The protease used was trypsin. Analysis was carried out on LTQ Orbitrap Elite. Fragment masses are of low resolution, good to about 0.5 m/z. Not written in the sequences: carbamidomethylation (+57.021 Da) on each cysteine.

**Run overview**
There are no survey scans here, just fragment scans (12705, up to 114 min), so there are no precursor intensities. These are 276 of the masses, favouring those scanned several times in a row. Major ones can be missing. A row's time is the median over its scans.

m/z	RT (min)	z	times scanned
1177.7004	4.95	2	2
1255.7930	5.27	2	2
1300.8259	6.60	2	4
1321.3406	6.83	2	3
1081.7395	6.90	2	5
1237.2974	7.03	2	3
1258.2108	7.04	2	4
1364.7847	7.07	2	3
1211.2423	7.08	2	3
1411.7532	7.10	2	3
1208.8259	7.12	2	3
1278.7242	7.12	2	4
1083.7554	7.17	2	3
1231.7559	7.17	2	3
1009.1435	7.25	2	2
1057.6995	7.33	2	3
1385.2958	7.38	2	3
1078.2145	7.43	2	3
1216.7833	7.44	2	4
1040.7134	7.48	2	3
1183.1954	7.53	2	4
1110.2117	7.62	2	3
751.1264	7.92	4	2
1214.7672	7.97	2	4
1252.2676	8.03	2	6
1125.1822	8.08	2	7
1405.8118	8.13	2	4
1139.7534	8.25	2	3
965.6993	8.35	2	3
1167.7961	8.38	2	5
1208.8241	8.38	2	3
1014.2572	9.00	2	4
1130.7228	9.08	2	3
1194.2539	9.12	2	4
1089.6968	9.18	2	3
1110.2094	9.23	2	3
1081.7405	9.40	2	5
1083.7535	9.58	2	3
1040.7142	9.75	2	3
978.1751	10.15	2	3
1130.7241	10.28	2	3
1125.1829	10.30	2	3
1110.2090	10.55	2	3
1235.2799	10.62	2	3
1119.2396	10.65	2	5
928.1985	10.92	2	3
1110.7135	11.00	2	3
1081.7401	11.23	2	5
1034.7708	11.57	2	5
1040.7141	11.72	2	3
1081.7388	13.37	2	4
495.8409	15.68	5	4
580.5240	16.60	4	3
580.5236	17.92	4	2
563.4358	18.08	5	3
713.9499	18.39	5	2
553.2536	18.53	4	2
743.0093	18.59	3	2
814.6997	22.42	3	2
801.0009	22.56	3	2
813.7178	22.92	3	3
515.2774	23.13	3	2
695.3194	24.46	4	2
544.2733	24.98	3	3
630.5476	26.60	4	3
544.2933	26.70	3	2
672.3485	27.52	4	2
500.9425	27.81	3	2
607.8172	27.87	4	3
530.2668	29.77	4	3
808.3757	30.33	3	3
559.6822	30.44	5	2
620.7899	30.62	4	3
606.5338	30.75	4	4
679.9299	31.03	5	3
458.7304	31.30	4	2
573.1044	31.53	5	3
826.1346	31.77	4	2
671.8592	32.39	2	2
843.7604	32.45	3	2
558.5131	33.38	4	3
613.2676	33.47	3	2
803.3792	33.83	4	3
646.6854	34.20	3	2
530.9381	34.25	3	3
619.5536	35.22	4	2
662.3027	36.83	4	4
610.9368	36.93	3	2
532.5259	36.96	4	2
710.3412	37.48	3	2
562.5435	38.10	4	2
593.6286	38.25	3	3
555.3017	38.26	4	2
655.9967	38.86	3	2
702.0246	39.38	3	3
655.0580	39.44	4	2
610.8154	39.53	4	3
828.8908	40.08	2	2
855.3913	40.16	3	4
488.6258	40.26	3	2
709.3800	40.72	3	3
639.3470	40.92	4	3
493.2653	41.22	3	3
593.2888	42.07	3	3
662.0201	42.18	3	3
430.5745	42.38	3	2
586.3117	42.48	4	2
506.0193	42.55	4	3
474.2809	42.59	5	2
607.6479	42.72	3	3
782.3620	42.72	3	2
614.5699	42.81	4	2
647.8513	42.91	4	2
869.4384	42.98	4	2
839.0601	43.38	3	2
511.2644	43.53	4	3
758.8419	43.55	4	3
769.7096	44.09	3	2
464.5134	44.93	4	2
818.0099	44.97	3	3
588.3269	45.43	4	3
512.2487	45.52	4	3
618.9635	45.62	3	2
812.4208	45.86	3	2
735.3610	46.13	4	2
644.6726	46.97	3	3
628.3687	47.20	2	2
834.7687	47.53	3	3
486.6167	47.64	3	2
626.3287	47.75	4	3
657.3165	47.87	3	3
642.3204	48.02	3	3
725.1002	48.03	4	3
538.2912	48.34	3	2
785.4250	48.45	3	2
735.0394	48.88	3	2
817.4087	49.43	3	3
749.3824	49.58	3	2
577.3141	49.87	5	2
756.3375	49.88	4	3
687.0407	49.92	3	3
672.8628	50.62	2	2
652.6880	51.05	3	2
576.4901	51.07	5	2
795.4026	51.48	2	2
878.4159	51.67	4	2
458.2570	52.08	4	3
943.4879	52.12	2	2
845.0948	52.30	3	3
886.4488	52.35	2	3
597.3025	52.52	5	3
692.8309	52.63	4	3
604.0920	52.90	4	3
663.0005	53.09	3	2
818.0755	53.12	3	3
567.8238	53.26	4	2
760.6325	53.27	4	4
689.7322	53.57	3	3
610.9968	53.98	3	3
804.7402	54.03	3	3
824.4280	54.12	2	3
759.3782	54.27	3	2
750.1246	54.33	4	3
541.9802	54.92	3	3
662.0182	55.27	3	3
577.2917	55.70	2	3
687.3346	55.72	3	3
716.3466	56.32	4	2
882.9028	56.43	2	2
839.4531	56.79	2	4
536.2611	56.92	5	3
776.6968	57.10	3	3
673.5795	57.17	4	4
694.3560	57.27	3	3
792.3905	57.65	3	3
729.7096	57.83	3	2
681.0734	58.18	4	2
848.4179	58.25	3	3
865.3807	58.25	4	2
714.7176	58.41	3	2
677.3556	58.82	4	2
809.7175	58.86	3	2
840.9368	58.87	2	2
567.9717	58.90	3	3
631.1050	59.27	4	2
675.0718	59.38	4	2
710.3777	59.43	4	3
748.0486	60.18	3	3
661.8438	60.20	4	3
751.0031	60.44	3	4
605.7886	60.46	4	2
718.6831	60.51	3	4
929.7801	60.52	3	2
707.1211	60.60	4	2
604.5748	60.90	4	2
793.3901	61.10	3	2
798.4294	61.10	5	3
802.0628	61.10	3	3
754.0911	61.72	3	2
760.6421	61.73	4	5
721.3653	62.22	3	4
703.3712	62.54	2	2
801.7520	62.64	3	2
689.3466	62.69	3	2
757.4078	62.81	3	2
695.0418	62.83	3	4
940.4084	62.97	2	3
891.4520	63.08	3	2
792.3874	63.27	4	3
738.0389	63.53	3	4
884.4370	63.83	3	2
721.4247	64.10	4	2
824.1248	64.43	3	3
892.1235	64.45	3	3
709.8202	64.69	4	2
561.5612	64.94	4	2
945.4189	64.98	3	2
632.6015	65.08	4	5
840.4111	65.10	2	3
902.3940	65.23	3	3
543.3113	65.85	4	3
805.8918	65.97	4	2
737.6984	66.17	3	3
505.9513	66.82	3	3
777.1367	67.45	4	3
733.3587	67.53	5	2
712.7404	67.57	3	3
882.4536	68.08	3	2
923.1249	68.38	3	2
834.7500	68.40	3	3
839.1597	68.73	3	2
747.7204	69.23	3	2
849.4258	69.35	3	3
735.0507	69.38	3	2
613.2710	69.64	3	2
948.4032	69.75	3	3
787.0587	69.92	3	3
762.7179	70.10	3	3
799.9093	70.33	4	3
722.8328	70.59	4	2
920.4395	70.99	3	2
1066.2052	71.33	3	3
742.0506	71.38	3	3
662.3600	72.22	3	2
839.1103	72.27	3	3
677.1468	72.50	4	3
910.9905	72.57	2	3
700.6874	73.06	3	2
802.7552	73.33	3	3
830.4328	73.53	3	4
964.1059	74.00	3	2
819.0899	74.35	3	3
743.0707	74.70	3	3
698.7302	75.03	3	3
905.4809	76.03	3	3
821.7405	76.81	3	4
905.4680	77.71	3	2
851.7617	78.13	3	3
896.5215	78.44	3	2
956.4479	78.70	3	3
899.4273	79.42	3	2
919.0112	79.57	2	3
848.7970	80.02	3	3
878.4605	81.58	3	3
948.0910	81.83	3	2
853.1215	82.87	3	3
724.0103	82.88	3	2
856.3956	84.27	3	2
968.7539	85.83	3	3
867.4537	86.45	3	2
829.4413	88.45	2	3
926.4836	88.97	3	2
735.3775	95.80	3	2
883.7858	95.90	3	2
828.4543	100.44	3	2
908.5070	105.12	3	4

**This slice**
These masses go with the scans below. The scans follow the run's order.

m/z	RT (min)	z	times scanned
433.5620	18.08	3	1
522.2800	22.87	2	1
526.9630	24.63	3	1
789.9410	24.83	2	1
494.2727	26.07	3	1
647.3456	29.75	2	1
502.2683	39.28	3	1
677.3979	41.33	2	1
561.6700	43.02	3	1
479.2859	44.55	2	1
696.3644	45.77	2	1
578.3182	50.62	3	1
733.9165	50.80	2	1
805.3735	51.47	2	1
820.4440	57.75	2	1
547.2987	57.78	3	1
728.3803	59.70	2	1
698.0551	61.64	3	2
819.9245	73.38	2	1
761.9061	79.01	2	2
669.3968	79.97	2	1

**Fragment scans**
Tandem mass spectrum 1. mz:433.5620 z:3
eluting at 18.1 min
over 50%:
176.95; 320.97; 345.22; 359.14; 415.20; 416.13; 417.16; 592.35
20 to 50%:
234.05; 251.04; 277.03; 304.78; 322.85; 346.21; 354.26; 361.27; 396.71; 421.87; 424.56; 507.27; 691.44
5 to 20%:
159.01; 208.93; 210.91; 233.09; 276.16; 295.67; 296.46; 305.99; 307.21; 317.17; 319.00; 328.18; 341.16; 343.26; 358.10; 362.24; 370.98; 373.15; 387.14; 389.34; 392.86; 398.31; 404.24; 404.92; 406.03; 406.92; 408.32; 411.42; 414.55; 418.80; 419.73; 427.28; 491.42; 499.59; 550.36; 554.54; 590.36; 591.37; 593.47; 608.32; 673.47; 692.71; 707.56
Matched peaks:
- y2, 276.16
- y3, 404.24
- y4, 491.42
- y5, 592.35
- y6, 691.44
- y7(2+), 396.71
- b4, 408.32
- b5, 507.27
- b6, 608.32
- b6(2+), 304.78
- b7, 707.56
- b7(2+), 354.26
- b8(2+), 404.92
- y5 iso1, 593.47
Match: HGVNVTVTSQEK
Reliability: 0.99

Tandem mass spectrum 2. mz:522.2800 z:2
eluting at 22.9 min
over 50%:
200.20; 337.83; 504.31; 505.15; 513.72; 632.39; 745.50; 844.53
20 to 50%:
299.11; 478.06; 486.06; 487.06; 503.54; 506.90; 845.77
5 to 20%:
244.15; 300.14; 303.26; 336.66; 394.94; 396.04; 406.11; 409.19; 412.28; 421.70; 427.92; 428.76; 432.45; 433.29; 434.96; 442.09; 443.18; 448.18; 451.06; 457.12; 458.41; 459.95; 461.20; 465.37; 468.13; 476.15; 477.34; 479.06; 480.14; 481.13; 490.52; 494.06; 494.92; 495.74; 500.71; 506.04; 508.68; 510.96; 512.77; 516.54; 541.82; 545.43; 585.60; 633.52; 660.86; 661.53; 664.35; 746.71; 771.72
Matched peaks:
- y3, 303.26
- y4, 432.45
- y6, 632.39
- y7, 745.50
- y8, 844.53
- b2, 200.20
- b3, 299.11
- b4, 412.28
- prec-H2O(2+), 513.72
- y6 iso1, 633.52
Match: AQVLEAEGAR
Reliability: 0.99

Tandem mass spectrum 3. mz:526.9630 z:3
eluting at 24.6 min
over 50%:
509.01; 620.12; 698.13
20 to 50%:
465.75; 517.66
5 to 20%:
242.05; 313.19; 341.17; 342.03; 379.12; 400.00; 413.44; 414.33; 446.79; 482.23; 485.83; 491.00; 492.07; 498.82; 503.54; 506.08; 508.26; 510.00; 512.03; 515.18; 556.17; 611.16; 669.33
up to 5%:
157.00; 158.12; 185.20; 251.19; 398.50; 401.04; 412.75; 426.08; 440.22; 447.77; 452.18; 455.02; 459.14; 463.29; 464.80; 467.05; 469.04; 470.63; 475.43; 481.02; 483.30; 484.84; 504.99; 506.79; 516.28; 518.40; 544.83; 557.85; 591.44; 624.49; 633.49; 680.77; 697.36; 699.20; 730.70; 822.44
Matched peaks:
- y9(3+), 342.03
- y12(2+), 620.12
- y13(2+), 669.33
- y14(2+), 698.13
- y14(3+), 465.75
- b2, 185.20
- b3, 242.05
- b4, 341.17
- b9, 822.44
Match: ALGVGASHELKAQAAR
Reliability: 0.99

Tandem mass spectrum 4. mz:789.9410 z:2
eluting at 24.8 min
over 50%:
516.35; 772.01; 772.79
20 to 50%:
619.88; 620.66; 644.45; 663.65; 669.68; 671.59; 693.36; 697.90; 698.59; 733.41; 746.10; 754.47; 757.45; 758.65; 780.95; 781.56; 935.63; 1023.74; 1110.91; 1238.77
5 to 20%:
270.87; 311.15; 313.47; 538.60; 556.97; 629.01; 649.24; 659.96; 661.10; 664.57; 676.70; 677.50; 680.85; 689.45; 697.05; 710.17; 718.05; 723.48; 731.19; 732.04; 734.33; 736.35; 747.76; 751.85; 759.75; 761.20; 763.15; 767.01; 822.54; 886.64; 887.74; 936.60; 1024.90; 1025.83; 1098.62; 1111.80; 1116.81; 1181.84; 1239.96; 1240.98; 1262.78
The same neutral mass as scan 3, at another charge and at about the same time. Shared peaks include that scan's b9, y12(2+) and y13(2+).
Matched peaks:
- y5, 516.35
- y6, 644.45
- y7, 757.45
- y8, 886.64
- y9, 1023.74
- y10, 1110.91
- y11, 1181.84
- y12, 1238.77
- y12(2+), 619.88
- y13(2+), 669.68
- y15(2+), 754.47
- b8, 693.36
- b9, 822.54
- b10, 935.63
- b13, 1262.78
- b12-H2O, 1116.81
- prec-H2O(2+), 780.95
- b10 iso1, 936.60
- y9 iso1, 1024.90
- y10 iso1, 1111.80
- y12 iso1, 1239.96
Match: ALGVGASHELKAQAAR
Reliability: 0.99

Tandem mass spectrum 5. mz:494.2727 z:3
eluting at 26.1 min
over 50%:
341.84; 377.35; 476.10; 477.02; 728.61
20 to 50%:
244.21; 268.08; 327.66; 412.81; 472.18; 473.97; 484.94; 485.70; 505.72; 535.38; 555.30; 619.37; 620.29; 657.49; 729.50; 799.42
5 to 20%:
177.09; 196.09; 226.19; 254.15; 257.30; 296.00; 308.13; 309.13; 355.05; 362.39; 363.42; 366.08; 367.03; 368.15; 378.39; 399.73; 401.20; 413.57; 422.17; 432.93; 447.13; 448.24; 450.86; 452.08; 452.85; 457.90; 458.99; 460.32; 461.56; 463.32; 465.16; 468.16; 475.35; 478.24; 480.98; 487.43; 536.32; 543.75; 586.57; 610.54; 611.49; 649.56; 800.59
Matched peaks:
- y2, 244.21
- y4, 472.18
- y6, 657.49
- y7, 728.61
- y8, 799.42
- y9(2+), 473.97
- b5, 535.38
- b5(2+), 268.08
- b6(2+), 341.84
- b7(2+), 377.35
- b8(2+), 412.81
- b9(2+), 448.24
- b12(2+), 619.37
- y2-H2O, 226.19
- y7 iso1, 729.50
- y8 iso1, 800.59
Match: ALRGHFAAANVEPK
Reliability: 0.99

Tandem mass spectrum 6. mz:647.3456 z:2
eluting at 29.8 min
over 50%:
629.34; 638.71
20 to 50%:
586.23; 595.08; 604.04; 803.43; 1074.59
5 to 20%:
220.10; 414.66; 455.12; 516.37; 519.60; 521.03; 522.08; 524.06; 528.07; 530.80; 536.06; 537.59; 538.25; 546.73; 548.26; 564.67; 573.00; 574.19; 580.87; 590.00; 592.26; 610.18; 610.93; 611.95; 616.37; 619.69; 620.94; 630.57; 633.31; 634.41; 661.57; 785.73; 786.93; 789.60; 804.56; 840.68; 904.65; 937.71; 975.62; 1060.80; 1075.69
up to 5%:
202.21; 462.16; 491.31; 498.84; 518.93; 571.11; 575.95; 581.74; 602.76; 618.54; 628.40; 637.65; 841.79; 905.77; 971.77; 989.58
Matched peaks:
- y2, 220.10
- y6, 633.31
- y8, 803.43
- b5, 491.31
- b6, 548.26
- b8, 789.60
- b10, 975.62
- b11, 1074.59
- b12(2+), 595.08
- y6-NH3, 616.37
- prec-H2O(2+), 638.71
- y8 iso1, 804.56
- b11 iso1, 1075.69
Match: FSAGKGLKDAVNS
Reliability: 0.98

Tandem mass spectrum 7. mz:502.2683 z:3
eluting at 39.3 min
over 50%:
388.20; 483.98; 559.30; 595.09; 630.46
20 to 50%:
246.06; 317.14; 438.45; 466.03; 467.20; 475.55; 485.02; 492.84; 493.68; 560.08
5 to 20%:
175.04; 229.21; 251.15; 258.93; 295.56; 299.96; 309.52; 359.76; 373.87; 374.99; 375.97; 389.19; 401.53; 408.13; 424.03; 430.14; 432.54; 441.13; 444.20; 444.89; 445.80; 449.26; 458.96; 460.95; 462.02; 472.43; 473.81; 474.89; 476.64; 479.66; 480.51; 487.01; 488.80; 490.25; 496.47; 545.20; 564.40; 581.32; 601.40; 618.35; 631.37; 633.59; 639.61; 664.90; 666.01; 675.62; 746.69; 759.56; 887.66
Matched peaks:
- y1, 175.04
- y2, 246.06
- y3, 317.14
- y4, 388.20
- y7, 759.56
- y9(2+), 444.20
- b4, 408.13
- b6, 618.35
- b8(2+), 373.87
- b9(2+), 438.45
- b11(2+), 559.30
- b12(2+), 595.09
- b14(2+), 666.01
- y2-NH3, 229.21
- y3-NH3, 299.96
- b10-H2O(2+), 493.68
- y6 or b13(2+), 630.46
- prec-H2O(3+), 496.47
- y4 iso1, 389.19
Match: VHGNPLGAEEIAAAR
Reliability: 0.99

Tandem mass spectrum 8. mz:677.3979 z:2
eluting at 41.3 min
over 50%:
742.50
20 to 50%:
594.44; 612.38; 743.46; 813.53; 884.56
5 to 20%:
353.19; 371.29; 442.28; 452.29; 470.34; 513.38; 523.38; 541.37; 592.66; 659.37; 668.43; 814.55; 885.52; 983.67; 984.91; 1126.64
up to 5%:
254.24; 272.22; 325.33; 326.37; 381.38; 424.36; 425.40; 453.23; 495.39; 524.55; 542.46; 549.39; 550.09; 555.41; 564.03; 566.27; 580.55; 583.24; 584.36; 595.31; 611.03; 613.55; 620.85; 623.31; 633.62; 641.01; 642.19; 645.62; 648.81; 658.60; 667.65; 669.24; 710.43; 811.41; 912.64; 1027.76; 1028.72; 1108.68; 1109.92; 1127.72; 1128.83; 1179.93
Matched peaks:
- y7, 742.50
- y8, 813.53
- y9, 884.56
- y10, 983.67
- b3, 272.22
- b4, 371.29
- b5, 470.34
- b6, 541.37
- b7, 612.38
- b12, 1108.68
- b3-H2O, 254.24
- b4-H2O, 353.19
- b5-H2O, 452.29
- b6-H2O, 523.38
- b7-H2O, 594.44
- a5, 442.28
- a6, 513.38
- prec-H2O(2+), 668.43
- b5-H2O iso1, 453.23
- b6-H2O iso1, 524.55
- b6 iso1, 542.46
- b7-H2O iso1, 595.31
- b7 iso1, 613.55
- y7 iso1, 743.46
- y8 iso1, 814.55
- y9 iso1, 885.52
Match: VATVVAAPASQLAR
Reliability: 0.99

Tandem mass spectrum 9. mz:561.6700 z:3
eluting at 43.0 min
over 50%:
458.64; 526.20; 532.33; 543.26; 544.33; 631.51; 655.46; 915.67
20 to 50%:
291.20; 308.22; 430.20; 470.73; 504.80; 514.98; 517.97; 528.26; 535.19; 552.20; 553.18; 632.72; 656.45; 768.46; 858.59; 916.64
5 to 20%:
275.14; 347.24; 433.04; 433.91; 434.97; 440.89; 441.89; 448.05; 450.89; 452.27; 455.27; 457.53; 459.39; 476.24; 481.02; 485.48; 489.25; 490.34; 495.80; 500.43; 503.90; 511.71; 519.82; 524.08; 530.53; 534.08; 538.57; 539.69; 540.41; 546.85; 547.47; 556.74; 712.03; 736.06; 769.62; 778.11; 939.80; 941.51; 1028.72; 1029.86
Matched peaks:
- y3, 347.24
- y5, 532.33
- y6, 631.51
- y9, 858.59
- y9(2+), 430.20
- y10, 915.67
- y10(2+), 458.64
- y11, 1028.72
- y11(2+), 514.98
- b6, 655.46
- b7, 768.46
- b9(2+), 441.89
- b11-H2O(2+), 517.97
- b6 iso1, 656.45
- b7 iso1, 769.62
- y10 iso1, 916.64
Match: RGDQVVLGGGIVGKVTK
Reliability: 0.99

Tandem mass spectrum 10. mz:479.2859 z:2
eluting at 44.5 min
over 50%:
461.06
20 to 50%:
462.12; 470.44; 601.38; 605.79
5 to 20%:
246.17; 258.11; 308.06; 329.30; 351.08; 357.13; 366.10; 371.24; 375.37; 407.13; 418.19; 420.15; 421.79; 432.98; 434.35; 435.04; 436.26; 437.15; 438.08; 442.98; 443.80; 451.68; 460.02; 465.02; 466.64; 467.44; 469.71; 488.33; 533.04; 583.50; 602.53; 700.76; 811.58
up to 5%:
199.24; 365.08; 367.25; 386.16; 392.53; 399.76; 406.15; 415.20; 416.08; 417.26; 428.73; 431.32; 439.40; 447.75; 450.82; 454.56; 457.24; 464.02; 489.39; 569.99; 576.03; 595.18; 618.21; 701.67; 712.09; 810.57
Matched peaks:
- y2, 246.17
- y3, 375.37
- y4, 488.33
- y5, 601.38
- y6, 700.76
- y6(2+), 351.08
- y8(2+), 443.80
- b3, 258.11
- b4, 357.13
- y8-H2O(2+), 435.04
- y4 iso1, 489.39
- y5 iso1, 602.53
- y6 iso1, 701.67
Match: AGEVLIEVK
Reliability: 0.99

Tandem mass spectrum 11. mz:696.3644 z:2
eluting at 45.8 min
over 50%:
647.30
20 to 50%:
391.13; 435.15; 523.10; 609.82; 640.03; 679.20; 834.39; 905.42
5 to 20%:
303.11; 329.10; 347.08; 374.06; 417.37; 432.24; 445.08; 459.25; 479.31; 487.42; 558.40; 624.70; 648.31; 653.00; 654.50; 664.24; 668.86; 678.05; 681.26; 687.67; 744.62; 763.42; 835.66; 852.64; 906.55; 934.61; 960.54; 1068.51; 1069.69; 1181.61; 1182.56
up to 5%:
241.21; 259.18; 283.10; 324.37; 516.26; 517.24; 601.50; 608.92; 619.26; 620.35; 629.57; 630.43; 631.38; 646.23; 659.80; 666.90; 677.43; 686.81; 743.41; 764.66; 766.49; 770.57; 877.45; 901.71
Matched peaks:
- y4, 432.24
- y6, 648.31
- y7, 763.42
- y8, 834.39
- y9, 905.42
- y10, 1068.51
- y11, 1181.61
- y12(2+), 640.03
- b3, 324.37
- b4, 487.42
- b5, 558.40
- b9, 960.54
- y6-H2O, 630.43
- a4, 459.25
- prec-H2O(2+), 687.67
- y9 iso1, 906.55
- y10 iso1, 1069.69
- y11 iso1, 1182.56
Match: IPLYAADTDSVAR
Reliability: 0.99

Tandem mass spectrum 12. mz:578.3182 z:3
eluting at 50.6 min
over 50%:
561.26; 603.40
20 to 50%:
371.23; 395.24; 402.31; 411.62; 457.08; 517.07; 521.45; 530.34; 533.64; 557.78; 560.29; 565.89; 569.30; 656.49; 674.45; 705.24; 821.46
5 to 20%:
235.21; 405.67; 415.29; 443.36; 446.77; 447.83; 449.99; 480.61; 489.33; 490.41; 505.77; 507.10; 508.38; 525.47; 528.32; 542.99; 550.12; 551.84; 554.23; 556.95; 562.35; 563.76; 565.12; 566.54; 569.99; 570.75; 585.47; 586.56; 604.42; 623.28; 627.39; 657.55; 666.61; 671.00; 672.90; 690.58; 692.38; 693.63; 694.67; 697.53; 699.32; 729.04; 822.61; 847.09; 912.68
Matched peaks:
- y4, 402.31
- y5, 489.33
- y6, 603.40
- y7, 674.45
- y8, 821.46
- y8(2+), 411.62
- y9(2+), 446.77
- b5, 528.32
- b6, 627.39
- b9, 912.68
- b9(2+), 457.08
- b10(2+), 530.34
- b11(2+), 565.89
- b13(2+), 666.61
- y6 iso1, 604.42
- y8 iso1, 822.61
Match: VKDQGVTIAFANSGGLR
Reliability: 0.99

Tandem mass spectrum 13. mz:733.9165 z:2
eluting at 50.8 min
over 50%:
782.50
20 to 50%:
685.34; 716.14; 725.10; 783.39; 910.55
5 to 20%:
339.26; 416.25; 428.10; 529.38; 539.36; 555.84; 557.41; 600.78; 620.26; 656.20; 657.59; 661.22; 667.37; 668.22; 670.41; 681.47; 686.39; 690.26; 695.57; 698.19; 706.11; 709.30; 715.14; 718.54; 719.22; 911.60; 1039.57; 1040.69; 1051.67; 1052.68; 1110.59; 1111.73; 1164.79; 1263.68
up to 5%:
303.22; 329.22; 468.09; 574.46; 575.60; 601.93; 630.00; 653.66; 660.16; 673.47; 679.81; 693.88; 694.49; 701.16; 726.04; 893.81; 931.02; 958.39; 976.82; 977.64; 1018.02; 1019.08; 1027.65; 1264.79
Matched peaks:
- y3, 303.22
- y4, 416.25
- y8, 782.50
- y9, 910.55
- y10, 1039.57
- y11, 1110.59
- y11(2+), 555.84
- y13(2+), 656.20
- b5, 428.10
- b11, 1051.67
- b12, 1164.79
- b13, 1263.68
- b4-H2O, 339.26
- b6-H2O, 539.36
- a4, 329.22
- b7 or y7, 685.34
- prec-H2O(2+), 725.10
- y8 iso1, 783.39
- y9 iso1, 911.60
- y10 iso1, 1040.69
- b11 iso1, 1052.68
- y11 iso1, 1111.73
- b13 iso1, 1264.79
Match: GVAEAEQPGLVIVGK
Reliability: 0.99

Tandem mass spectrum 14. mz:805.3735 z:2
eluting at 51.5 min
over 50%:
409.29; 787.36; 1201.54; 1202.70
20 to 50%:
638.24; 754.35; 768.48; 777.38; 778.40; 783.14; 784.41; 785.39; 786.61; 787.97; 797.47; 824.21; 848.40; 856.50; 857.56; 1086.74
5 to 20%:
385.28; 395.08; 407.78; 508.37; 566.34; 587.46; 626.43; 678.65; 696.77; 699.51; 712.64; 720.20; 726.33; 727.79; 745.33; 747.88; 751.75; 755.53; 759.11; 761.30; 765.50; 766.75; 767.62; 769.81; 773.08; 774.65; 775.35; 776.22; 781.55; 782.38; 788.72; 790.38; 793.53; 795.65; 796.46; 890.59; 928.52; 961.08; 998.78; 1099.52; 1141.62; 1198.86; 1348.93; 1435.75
Matched peaks:
- y3, 409.29
- y5, 638.24
- y6, 785.39
- y7, 856.50
- y9, 1099.52
- b7, 754.35
- b11, 1201.54
- b13, 1435.75
- b7 iso1, 755.53
- y7 iso1, 857.56
- b11 iso1, 1202.70
Match: (pyro)-QSGRVNEAFNDFSR
Reliability: 0.99

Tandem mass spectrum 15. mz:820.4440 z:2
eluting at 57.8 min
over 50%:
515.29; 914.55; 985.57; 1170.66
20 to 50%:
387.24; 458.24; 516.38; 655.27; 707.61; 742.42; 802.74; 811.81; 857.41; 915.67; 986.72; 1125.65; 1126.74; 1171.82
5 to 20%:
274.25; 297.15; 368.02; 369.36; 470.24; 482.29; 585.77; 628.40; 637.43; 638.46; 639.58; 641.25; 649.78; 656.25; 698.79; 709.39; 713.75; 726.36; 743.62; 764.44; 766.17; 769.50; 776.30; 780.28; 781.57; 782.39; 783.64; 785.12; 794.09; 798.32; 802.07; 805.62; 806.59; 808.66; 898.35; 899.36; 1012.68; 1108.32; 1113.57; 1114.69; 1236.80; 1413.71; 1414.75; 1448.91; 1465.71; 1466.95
Matched peaks:
- y2, 274.25
- y3, 387.24
- y4, 458.24
- y5, 515.29
- y6, 628.40
- y7, 742.42
- y8, 857.41
- y9, 914.55
- y10, 985.57
- y11, 1113.57
- y12, 1170.66
- y12(2+), 585.77
- y13(2+), 649.78
- y14, 1413.71
- y14(2+), 707.61
- b4, 470.24
- b6, 655.27
- b7, 726.36
- b9, 898.35
- b11, 1125.65
- b15, 1465.71
- y3-H2O, 369.36
- b7-NH3, 709.39
- prec-H2O(2+), 811.81
- y5 iso1, 516.38
- b9 iso1, 899.36
- y9 iso1, 915.67
- y10 iso1, 986.72
- y11 iso1, 1114.69
- b11 iso1, 1126.74
- y12 iso1, 1171.82
- y14 iso1, 1414.75
Match: LLDQGQAGDNIGALVR
Reliability: 0.99

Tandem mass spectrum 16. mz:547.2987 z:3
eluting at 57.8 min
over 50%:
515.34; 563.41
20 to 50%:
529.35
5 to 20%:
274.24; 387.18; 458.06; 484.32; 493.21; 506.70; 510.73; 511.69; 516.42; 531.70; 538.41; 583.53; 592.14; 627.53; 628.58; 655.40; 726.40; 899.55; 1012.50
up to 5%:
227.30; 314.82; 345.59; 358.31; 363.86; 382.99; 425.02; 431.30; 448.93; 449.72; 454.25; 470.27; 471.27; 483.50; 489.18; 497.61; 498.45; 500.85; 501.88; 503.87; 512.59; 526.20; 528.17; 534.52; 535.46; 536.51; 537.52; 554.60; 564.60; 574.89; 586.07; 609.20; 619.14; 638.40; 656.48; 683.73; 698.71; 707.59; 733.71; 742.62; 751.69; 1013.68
Same neutral mass as scan 15, at another charge and at about the same time. The peaks in common include that scan's b4, b6, b7, y2, y3, y5 and y7.
Matched peaks:
- y2, 274.24
- y3, 387.18
- y5, 515.34
- y7, 742.62
- y9(2+), 458.06
- y10(2+), 493.21
- b2, 227.30
- b4, 470.27
- b6, 655.40
- b7, 726.40
- b10, 1012.50
- b11(2+), 563.41
- b12(2+), 592.14
- b13(2+), 627.53
- y5 iso1, 516.42
- b6 iso1, 656.48
- b10 iso1, 1013.68
Match: LLDQGQAGDNIGALVR
Reliability: 0.99

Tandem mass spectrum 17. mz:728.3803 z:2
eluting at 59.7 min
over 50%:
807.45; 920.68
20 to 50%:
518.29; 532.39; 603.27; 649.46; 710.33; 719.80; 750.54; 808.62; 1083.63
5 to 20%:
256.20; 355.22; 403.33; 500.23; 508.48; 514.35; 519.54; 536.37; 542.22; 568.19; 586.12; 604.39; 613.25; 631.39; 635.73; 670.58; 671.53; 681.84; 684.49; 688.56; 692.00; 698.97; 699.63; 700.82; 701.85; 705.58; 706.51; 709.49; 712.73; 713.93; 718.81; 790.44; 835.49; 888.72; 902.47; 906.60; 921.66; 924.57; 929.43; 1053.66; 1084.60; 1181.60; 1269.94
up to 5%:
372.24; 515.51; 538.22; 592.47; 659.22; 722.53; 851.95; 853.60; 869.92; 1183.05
Matched peaks:
- y4, 403.33
- y5, 532.39
- y6, 603.27
- y7, 750.54
- y8, 807.45
- y9, 920.68
- y10, 1083.63
- y12, 1269.94
- b5, 536.37
- b6, 649.46
- b8, 853.60
- b9, 924.57
- b10, 1053.66
- b11, 1181.60
- y5-H2O, 514.35
- y8-NH3, 790.44
- y9-H2O, 902.47
- b3-H2O, 256.20
- b4-H2O, 355.22
- b5-H2O, 518.29
- b6-H2O, 631.39
- b7-H2O, 688.56
- b8-H2O, 835.49
- b9-H2O, 906.60
- a5, 508.48
- prec-H2O(2+), 719.80
- y6 iso1, 604.39
- y8 iso1, 808.62
- y9 iso1, 921.66
- y10 iso1, 1084.60
Match: SVSVYIGFAEQGAK
Reliability: 0.99

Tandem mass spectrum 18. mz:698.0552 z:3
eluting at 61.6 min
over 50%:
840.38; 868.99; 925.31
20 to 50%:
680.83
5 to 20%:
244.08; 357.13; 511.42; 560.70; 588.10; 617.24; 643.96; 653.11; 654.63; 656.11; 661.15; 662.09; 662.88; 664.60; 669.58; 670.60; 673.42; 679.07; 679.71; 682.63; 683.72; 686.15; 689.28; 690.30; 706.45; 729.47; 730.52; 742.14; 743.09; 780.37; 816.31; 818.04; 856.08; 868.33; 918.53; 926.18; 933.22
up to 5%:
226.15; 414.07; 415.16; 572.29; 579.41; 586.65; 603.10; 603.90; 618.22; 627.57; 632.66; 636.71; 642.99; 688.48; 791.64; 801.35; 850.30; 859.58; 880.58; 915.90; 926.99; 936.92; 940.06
Matched peaks:
- y7, 729.47
- y12(2+), 656.11
- y13(2+), 706.45
- y14(2+), 742.14
- y18(3+), 617.24
- b4, 414.07
- b13(2+), 682.63
- y2 or b2, 244.08
- b3 or y3, 357.13
- b16(2+) or y16(2+), 840.38
- b17(2+) or y17(2+), 868.33
- y18(2+) or b18(2+), 925.31
Match: NEIGPVATPDKIQFAPGLPK
Reliability: 0.99

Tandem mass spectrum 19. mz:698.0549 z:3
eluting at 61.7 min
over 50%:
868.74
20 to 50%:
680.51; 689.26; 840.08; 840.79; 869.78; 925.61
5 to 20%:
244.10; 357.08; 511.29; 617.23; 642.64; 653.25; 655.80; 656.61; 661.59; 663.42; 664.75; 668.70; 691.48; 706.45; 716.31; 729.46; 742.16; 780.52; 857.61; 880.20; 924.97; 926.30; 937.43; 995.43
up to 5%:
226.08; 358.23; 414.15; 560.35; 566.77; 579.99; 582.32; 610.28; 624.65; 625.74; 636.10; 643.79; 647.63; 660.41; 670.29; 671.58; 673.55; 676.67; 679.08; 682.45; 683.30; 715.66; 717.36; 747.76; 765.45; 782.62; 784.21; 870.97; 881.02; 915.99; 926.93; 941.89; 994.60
Same precursor as scan 18 and at about the same time. Recurring here: that scan's b13(2+), y7, y12(2+), y13(2+), y14(2+) and y18(3+).
Matched peaks:
- y6, 582.32
- y7, 729.46
- y12(2+), 655.80
- y13(2+), 706.45
- y14(2+), 742.16
- y18(3+), 617.23
- b6, 610.28
- b13(2+), 682.45
- y2 or b2, 244.10
- b3 or y3, 357.08
- b16(2+) or y16(2+), 840.08
- y17(2+) or b17(2+), 868.74
- b18(2+) or y18(2+), 924.97
Match: NEIGPVATPDKIQFAPGLPK
Reliability: 0.99

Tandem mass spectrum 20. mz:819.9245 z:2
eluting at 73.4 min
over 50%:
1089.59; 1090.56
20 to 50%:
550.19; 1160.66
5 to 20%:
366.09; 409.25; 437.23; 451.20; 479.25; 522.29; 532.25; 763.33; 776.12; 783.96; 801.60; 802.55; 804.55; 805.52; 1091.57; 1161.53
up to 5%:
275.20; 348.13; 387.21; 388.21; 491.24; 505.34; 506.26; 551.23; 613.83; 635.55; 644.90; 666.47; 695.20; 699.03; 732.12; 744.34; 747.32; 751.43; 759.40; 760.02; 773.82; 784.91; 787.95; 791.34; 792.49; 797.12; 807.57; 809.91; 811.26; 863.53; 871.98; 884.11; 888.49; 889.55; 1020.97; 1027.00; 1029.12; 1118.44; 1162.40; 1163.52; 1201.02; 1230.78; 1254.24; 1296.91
Matched peaks:
- y3, 409.25
- y4, 522.29
- y7, 863.53
- y9, 1089.59
- y10, 1160.66
- b3, 366.09
- b4, 479.25
- b5, 550.19
- b8, 889.55
- y4-NH3, 505.34
- b3-H2O, 348.13
- b5-H2O, 532.25
- a4, 451.20
- b5 iso1, 551.23
- y9 iso1, 1090.56
- y10 iso1, 1161.53
Match: YSDIAPEIDIIAYR
Reliability: 0.99

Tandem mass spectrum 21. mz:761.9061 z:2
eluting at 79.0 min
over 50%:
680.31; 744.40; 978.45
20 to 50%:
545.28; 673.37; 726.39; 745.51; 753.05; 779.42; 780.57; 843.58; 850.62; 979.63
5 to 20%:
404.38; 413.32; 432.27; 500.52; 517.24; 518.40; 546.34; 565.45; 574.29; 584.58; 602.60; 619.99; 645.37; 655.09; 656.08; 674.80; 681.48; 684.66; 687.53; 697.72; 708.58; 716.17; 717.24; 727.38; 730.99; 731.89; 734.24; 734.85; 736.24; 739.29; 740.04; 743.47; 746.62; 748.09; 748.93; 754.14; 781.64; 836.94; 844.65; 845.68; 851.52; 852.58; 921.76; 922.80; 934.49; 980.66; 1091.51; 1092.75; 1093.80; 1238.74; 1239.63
Matched peaks:
- y4, 565.45
- y5, 680.31
- y6, 779.42
- y7, 850.62
- y9, 978.45
- y10, 1091.51
- y11, 1238.74
- y11(2+), 619.99
- b5, 432.27
- b6, 545.28
- b8, 673.37
- b9, 744.40
- b10, 843.58
- b9-H2O, 726.39
- a6, 517.24
- a7, 574.29
- a8, 645.37
- prec-H2O(2+), 753.05
- y5 iso1, 681.48
- b9-H2O iso1, 727.38
- b9 iso1, 745.51
- y6 iso1, 780.57
- b10 iso1, 844.65
- y7 iso1, 851.52
- y9 iso1, 979.63
Match: GGVAFLGAAVDNYLR
Reliability: 0.99

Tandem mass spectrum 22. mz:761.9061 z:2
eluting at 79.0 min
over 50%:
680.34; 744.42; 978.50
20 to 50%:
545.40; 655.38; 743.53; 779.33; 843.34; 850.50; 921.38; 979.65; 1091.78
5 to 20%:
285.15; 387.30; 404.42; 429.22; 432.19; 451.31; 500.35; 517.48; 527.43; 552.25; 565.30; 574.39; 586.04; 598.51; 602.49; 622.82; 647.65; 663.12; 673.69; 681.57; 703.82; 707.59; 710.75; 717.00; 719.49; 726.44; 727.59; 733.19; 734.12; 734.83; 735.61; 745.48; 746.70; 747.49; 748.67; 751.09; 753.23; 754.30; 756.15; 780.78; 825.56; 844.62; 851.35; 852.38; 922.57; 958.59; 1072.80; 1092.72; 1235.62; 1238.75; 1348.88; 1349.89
Same precursor as scan 21 and at about the same time. Shared peaks include scan 21's b10, y4, y5, y6, y7, y9, y10 and y11.
Matched peaks:
- y3, 451.31
- y4, 565.30
- y5, 680.34
- y6, 779.33
- y7, 850.50
- y8, 921.38
- y9, 978.50
- y10, 1091.78
- y11, 1238.75
- b4, 285.15
- b5, 432.19
- b6, 545.40
- b7, 602.49
- b9, 744.42
- b10, 843.34
- b11, 958.59
- b13, 1235.62
- b14, 1348.88
- b6-H2O, 527.43
- b9-H2O, 726.44
- b10-H2O, 825.56
- a5, 404.42
- b8-H2O or y12(2+), 655.38
- prec-H2O(2+), 753.23
- b9-H2O iso1, 727.59
- b9 iso1, 745.48
- y7 iso1, 851.35
- y8 iso1, 922.57
- y9 iso1, 979.65
- y10 iso1, 1092.72
- b14 iso1, 1349.89
Match: GGVAFLGAAVDNYLR
Reliability: 0.99

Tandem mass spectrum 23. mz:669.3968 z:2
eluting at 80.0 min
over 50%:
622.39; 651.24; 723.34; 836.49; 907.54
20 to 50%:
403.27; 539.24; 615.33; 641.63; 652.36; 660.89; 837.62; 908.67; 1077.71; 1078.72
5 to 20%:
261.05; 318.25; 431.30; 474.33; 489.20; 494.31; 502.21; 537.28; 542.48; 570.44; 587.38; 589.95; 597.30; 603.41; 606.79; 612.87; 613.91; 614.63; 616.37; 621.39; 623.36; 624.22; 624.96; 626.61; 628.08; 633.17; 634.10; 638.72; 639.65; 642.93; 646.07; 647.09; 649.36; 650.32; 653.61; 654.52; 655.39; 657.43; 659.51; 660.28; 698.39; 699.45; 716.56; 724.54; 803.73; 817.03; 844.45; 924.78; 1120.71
Matched peaks:
- y4, 494.31
- y6, 622.39
- y7, 723.34
- y8, 836.49
- y9, 907.54
- y11, 1077.71
- y12(2+), 612.87
- b2, 261.05
- b3, 318.25
- b4, 431.30
- b5, 502.21
- b6, 615.33
- b7, 716.56
- b9, 844.45
- b11, 1120.71
- b6-H2O, 597.30
- b7-H2O, 698.39
- a4, 403.27
- a5, 474.33
- a6, 587.38
- b6 iso1, 616.37
- y6 iso1, 623.36
- y7 iso1, 724.54
- y8 iso1, 837.62
- y9 iso1, 908.67
- y11 iso1, 1078.72
Match: LFGLALTGAYLAK
Reliability: 0.99

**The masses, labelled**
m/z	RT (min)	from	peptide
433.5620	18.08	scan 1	HGVNVTVTSQEK
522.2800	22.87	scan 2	AQVLEAEGAR
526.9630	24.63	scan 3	ALGVGASHELKAQAAR
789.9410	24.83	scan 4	ALGVGASHELKAQAAR
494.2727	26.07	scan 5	ALRGHFAAANVEPK
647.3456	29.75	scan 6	FSAGKGLKDAVNS
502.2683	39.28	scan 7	VHGNPLGAEEIAAAR
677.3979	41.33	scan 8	VATVVAAPASQLAR
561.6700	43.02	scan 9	RGDQVVLGGGIVGKVTK
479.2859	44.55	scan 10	AGEVLIEVK
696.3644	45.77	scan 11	IPLYAADTDSVAR
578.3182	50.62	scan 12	VKDQGVTIAFANSGGLR
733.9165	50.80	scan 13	GVAEAEQPGLVIVGK
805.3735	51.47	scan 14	(pyro)-QSGRVNEAFNDFSR
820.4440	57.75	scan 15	LLDQGQAGDNIGALVR
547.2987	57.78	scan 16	LLDQGQAGDNIGALVR
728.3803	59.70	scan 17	SVSVYIGFAEQGAK
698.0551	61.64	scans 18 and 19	NEIGPVATPDKIQFAPGLPK
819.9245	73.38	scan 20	YSDIAPEIDIIAYR
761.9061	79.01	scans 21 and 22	GGVAFLGAAVDNYLR
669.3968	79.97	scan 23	LFGLALTGAYLAK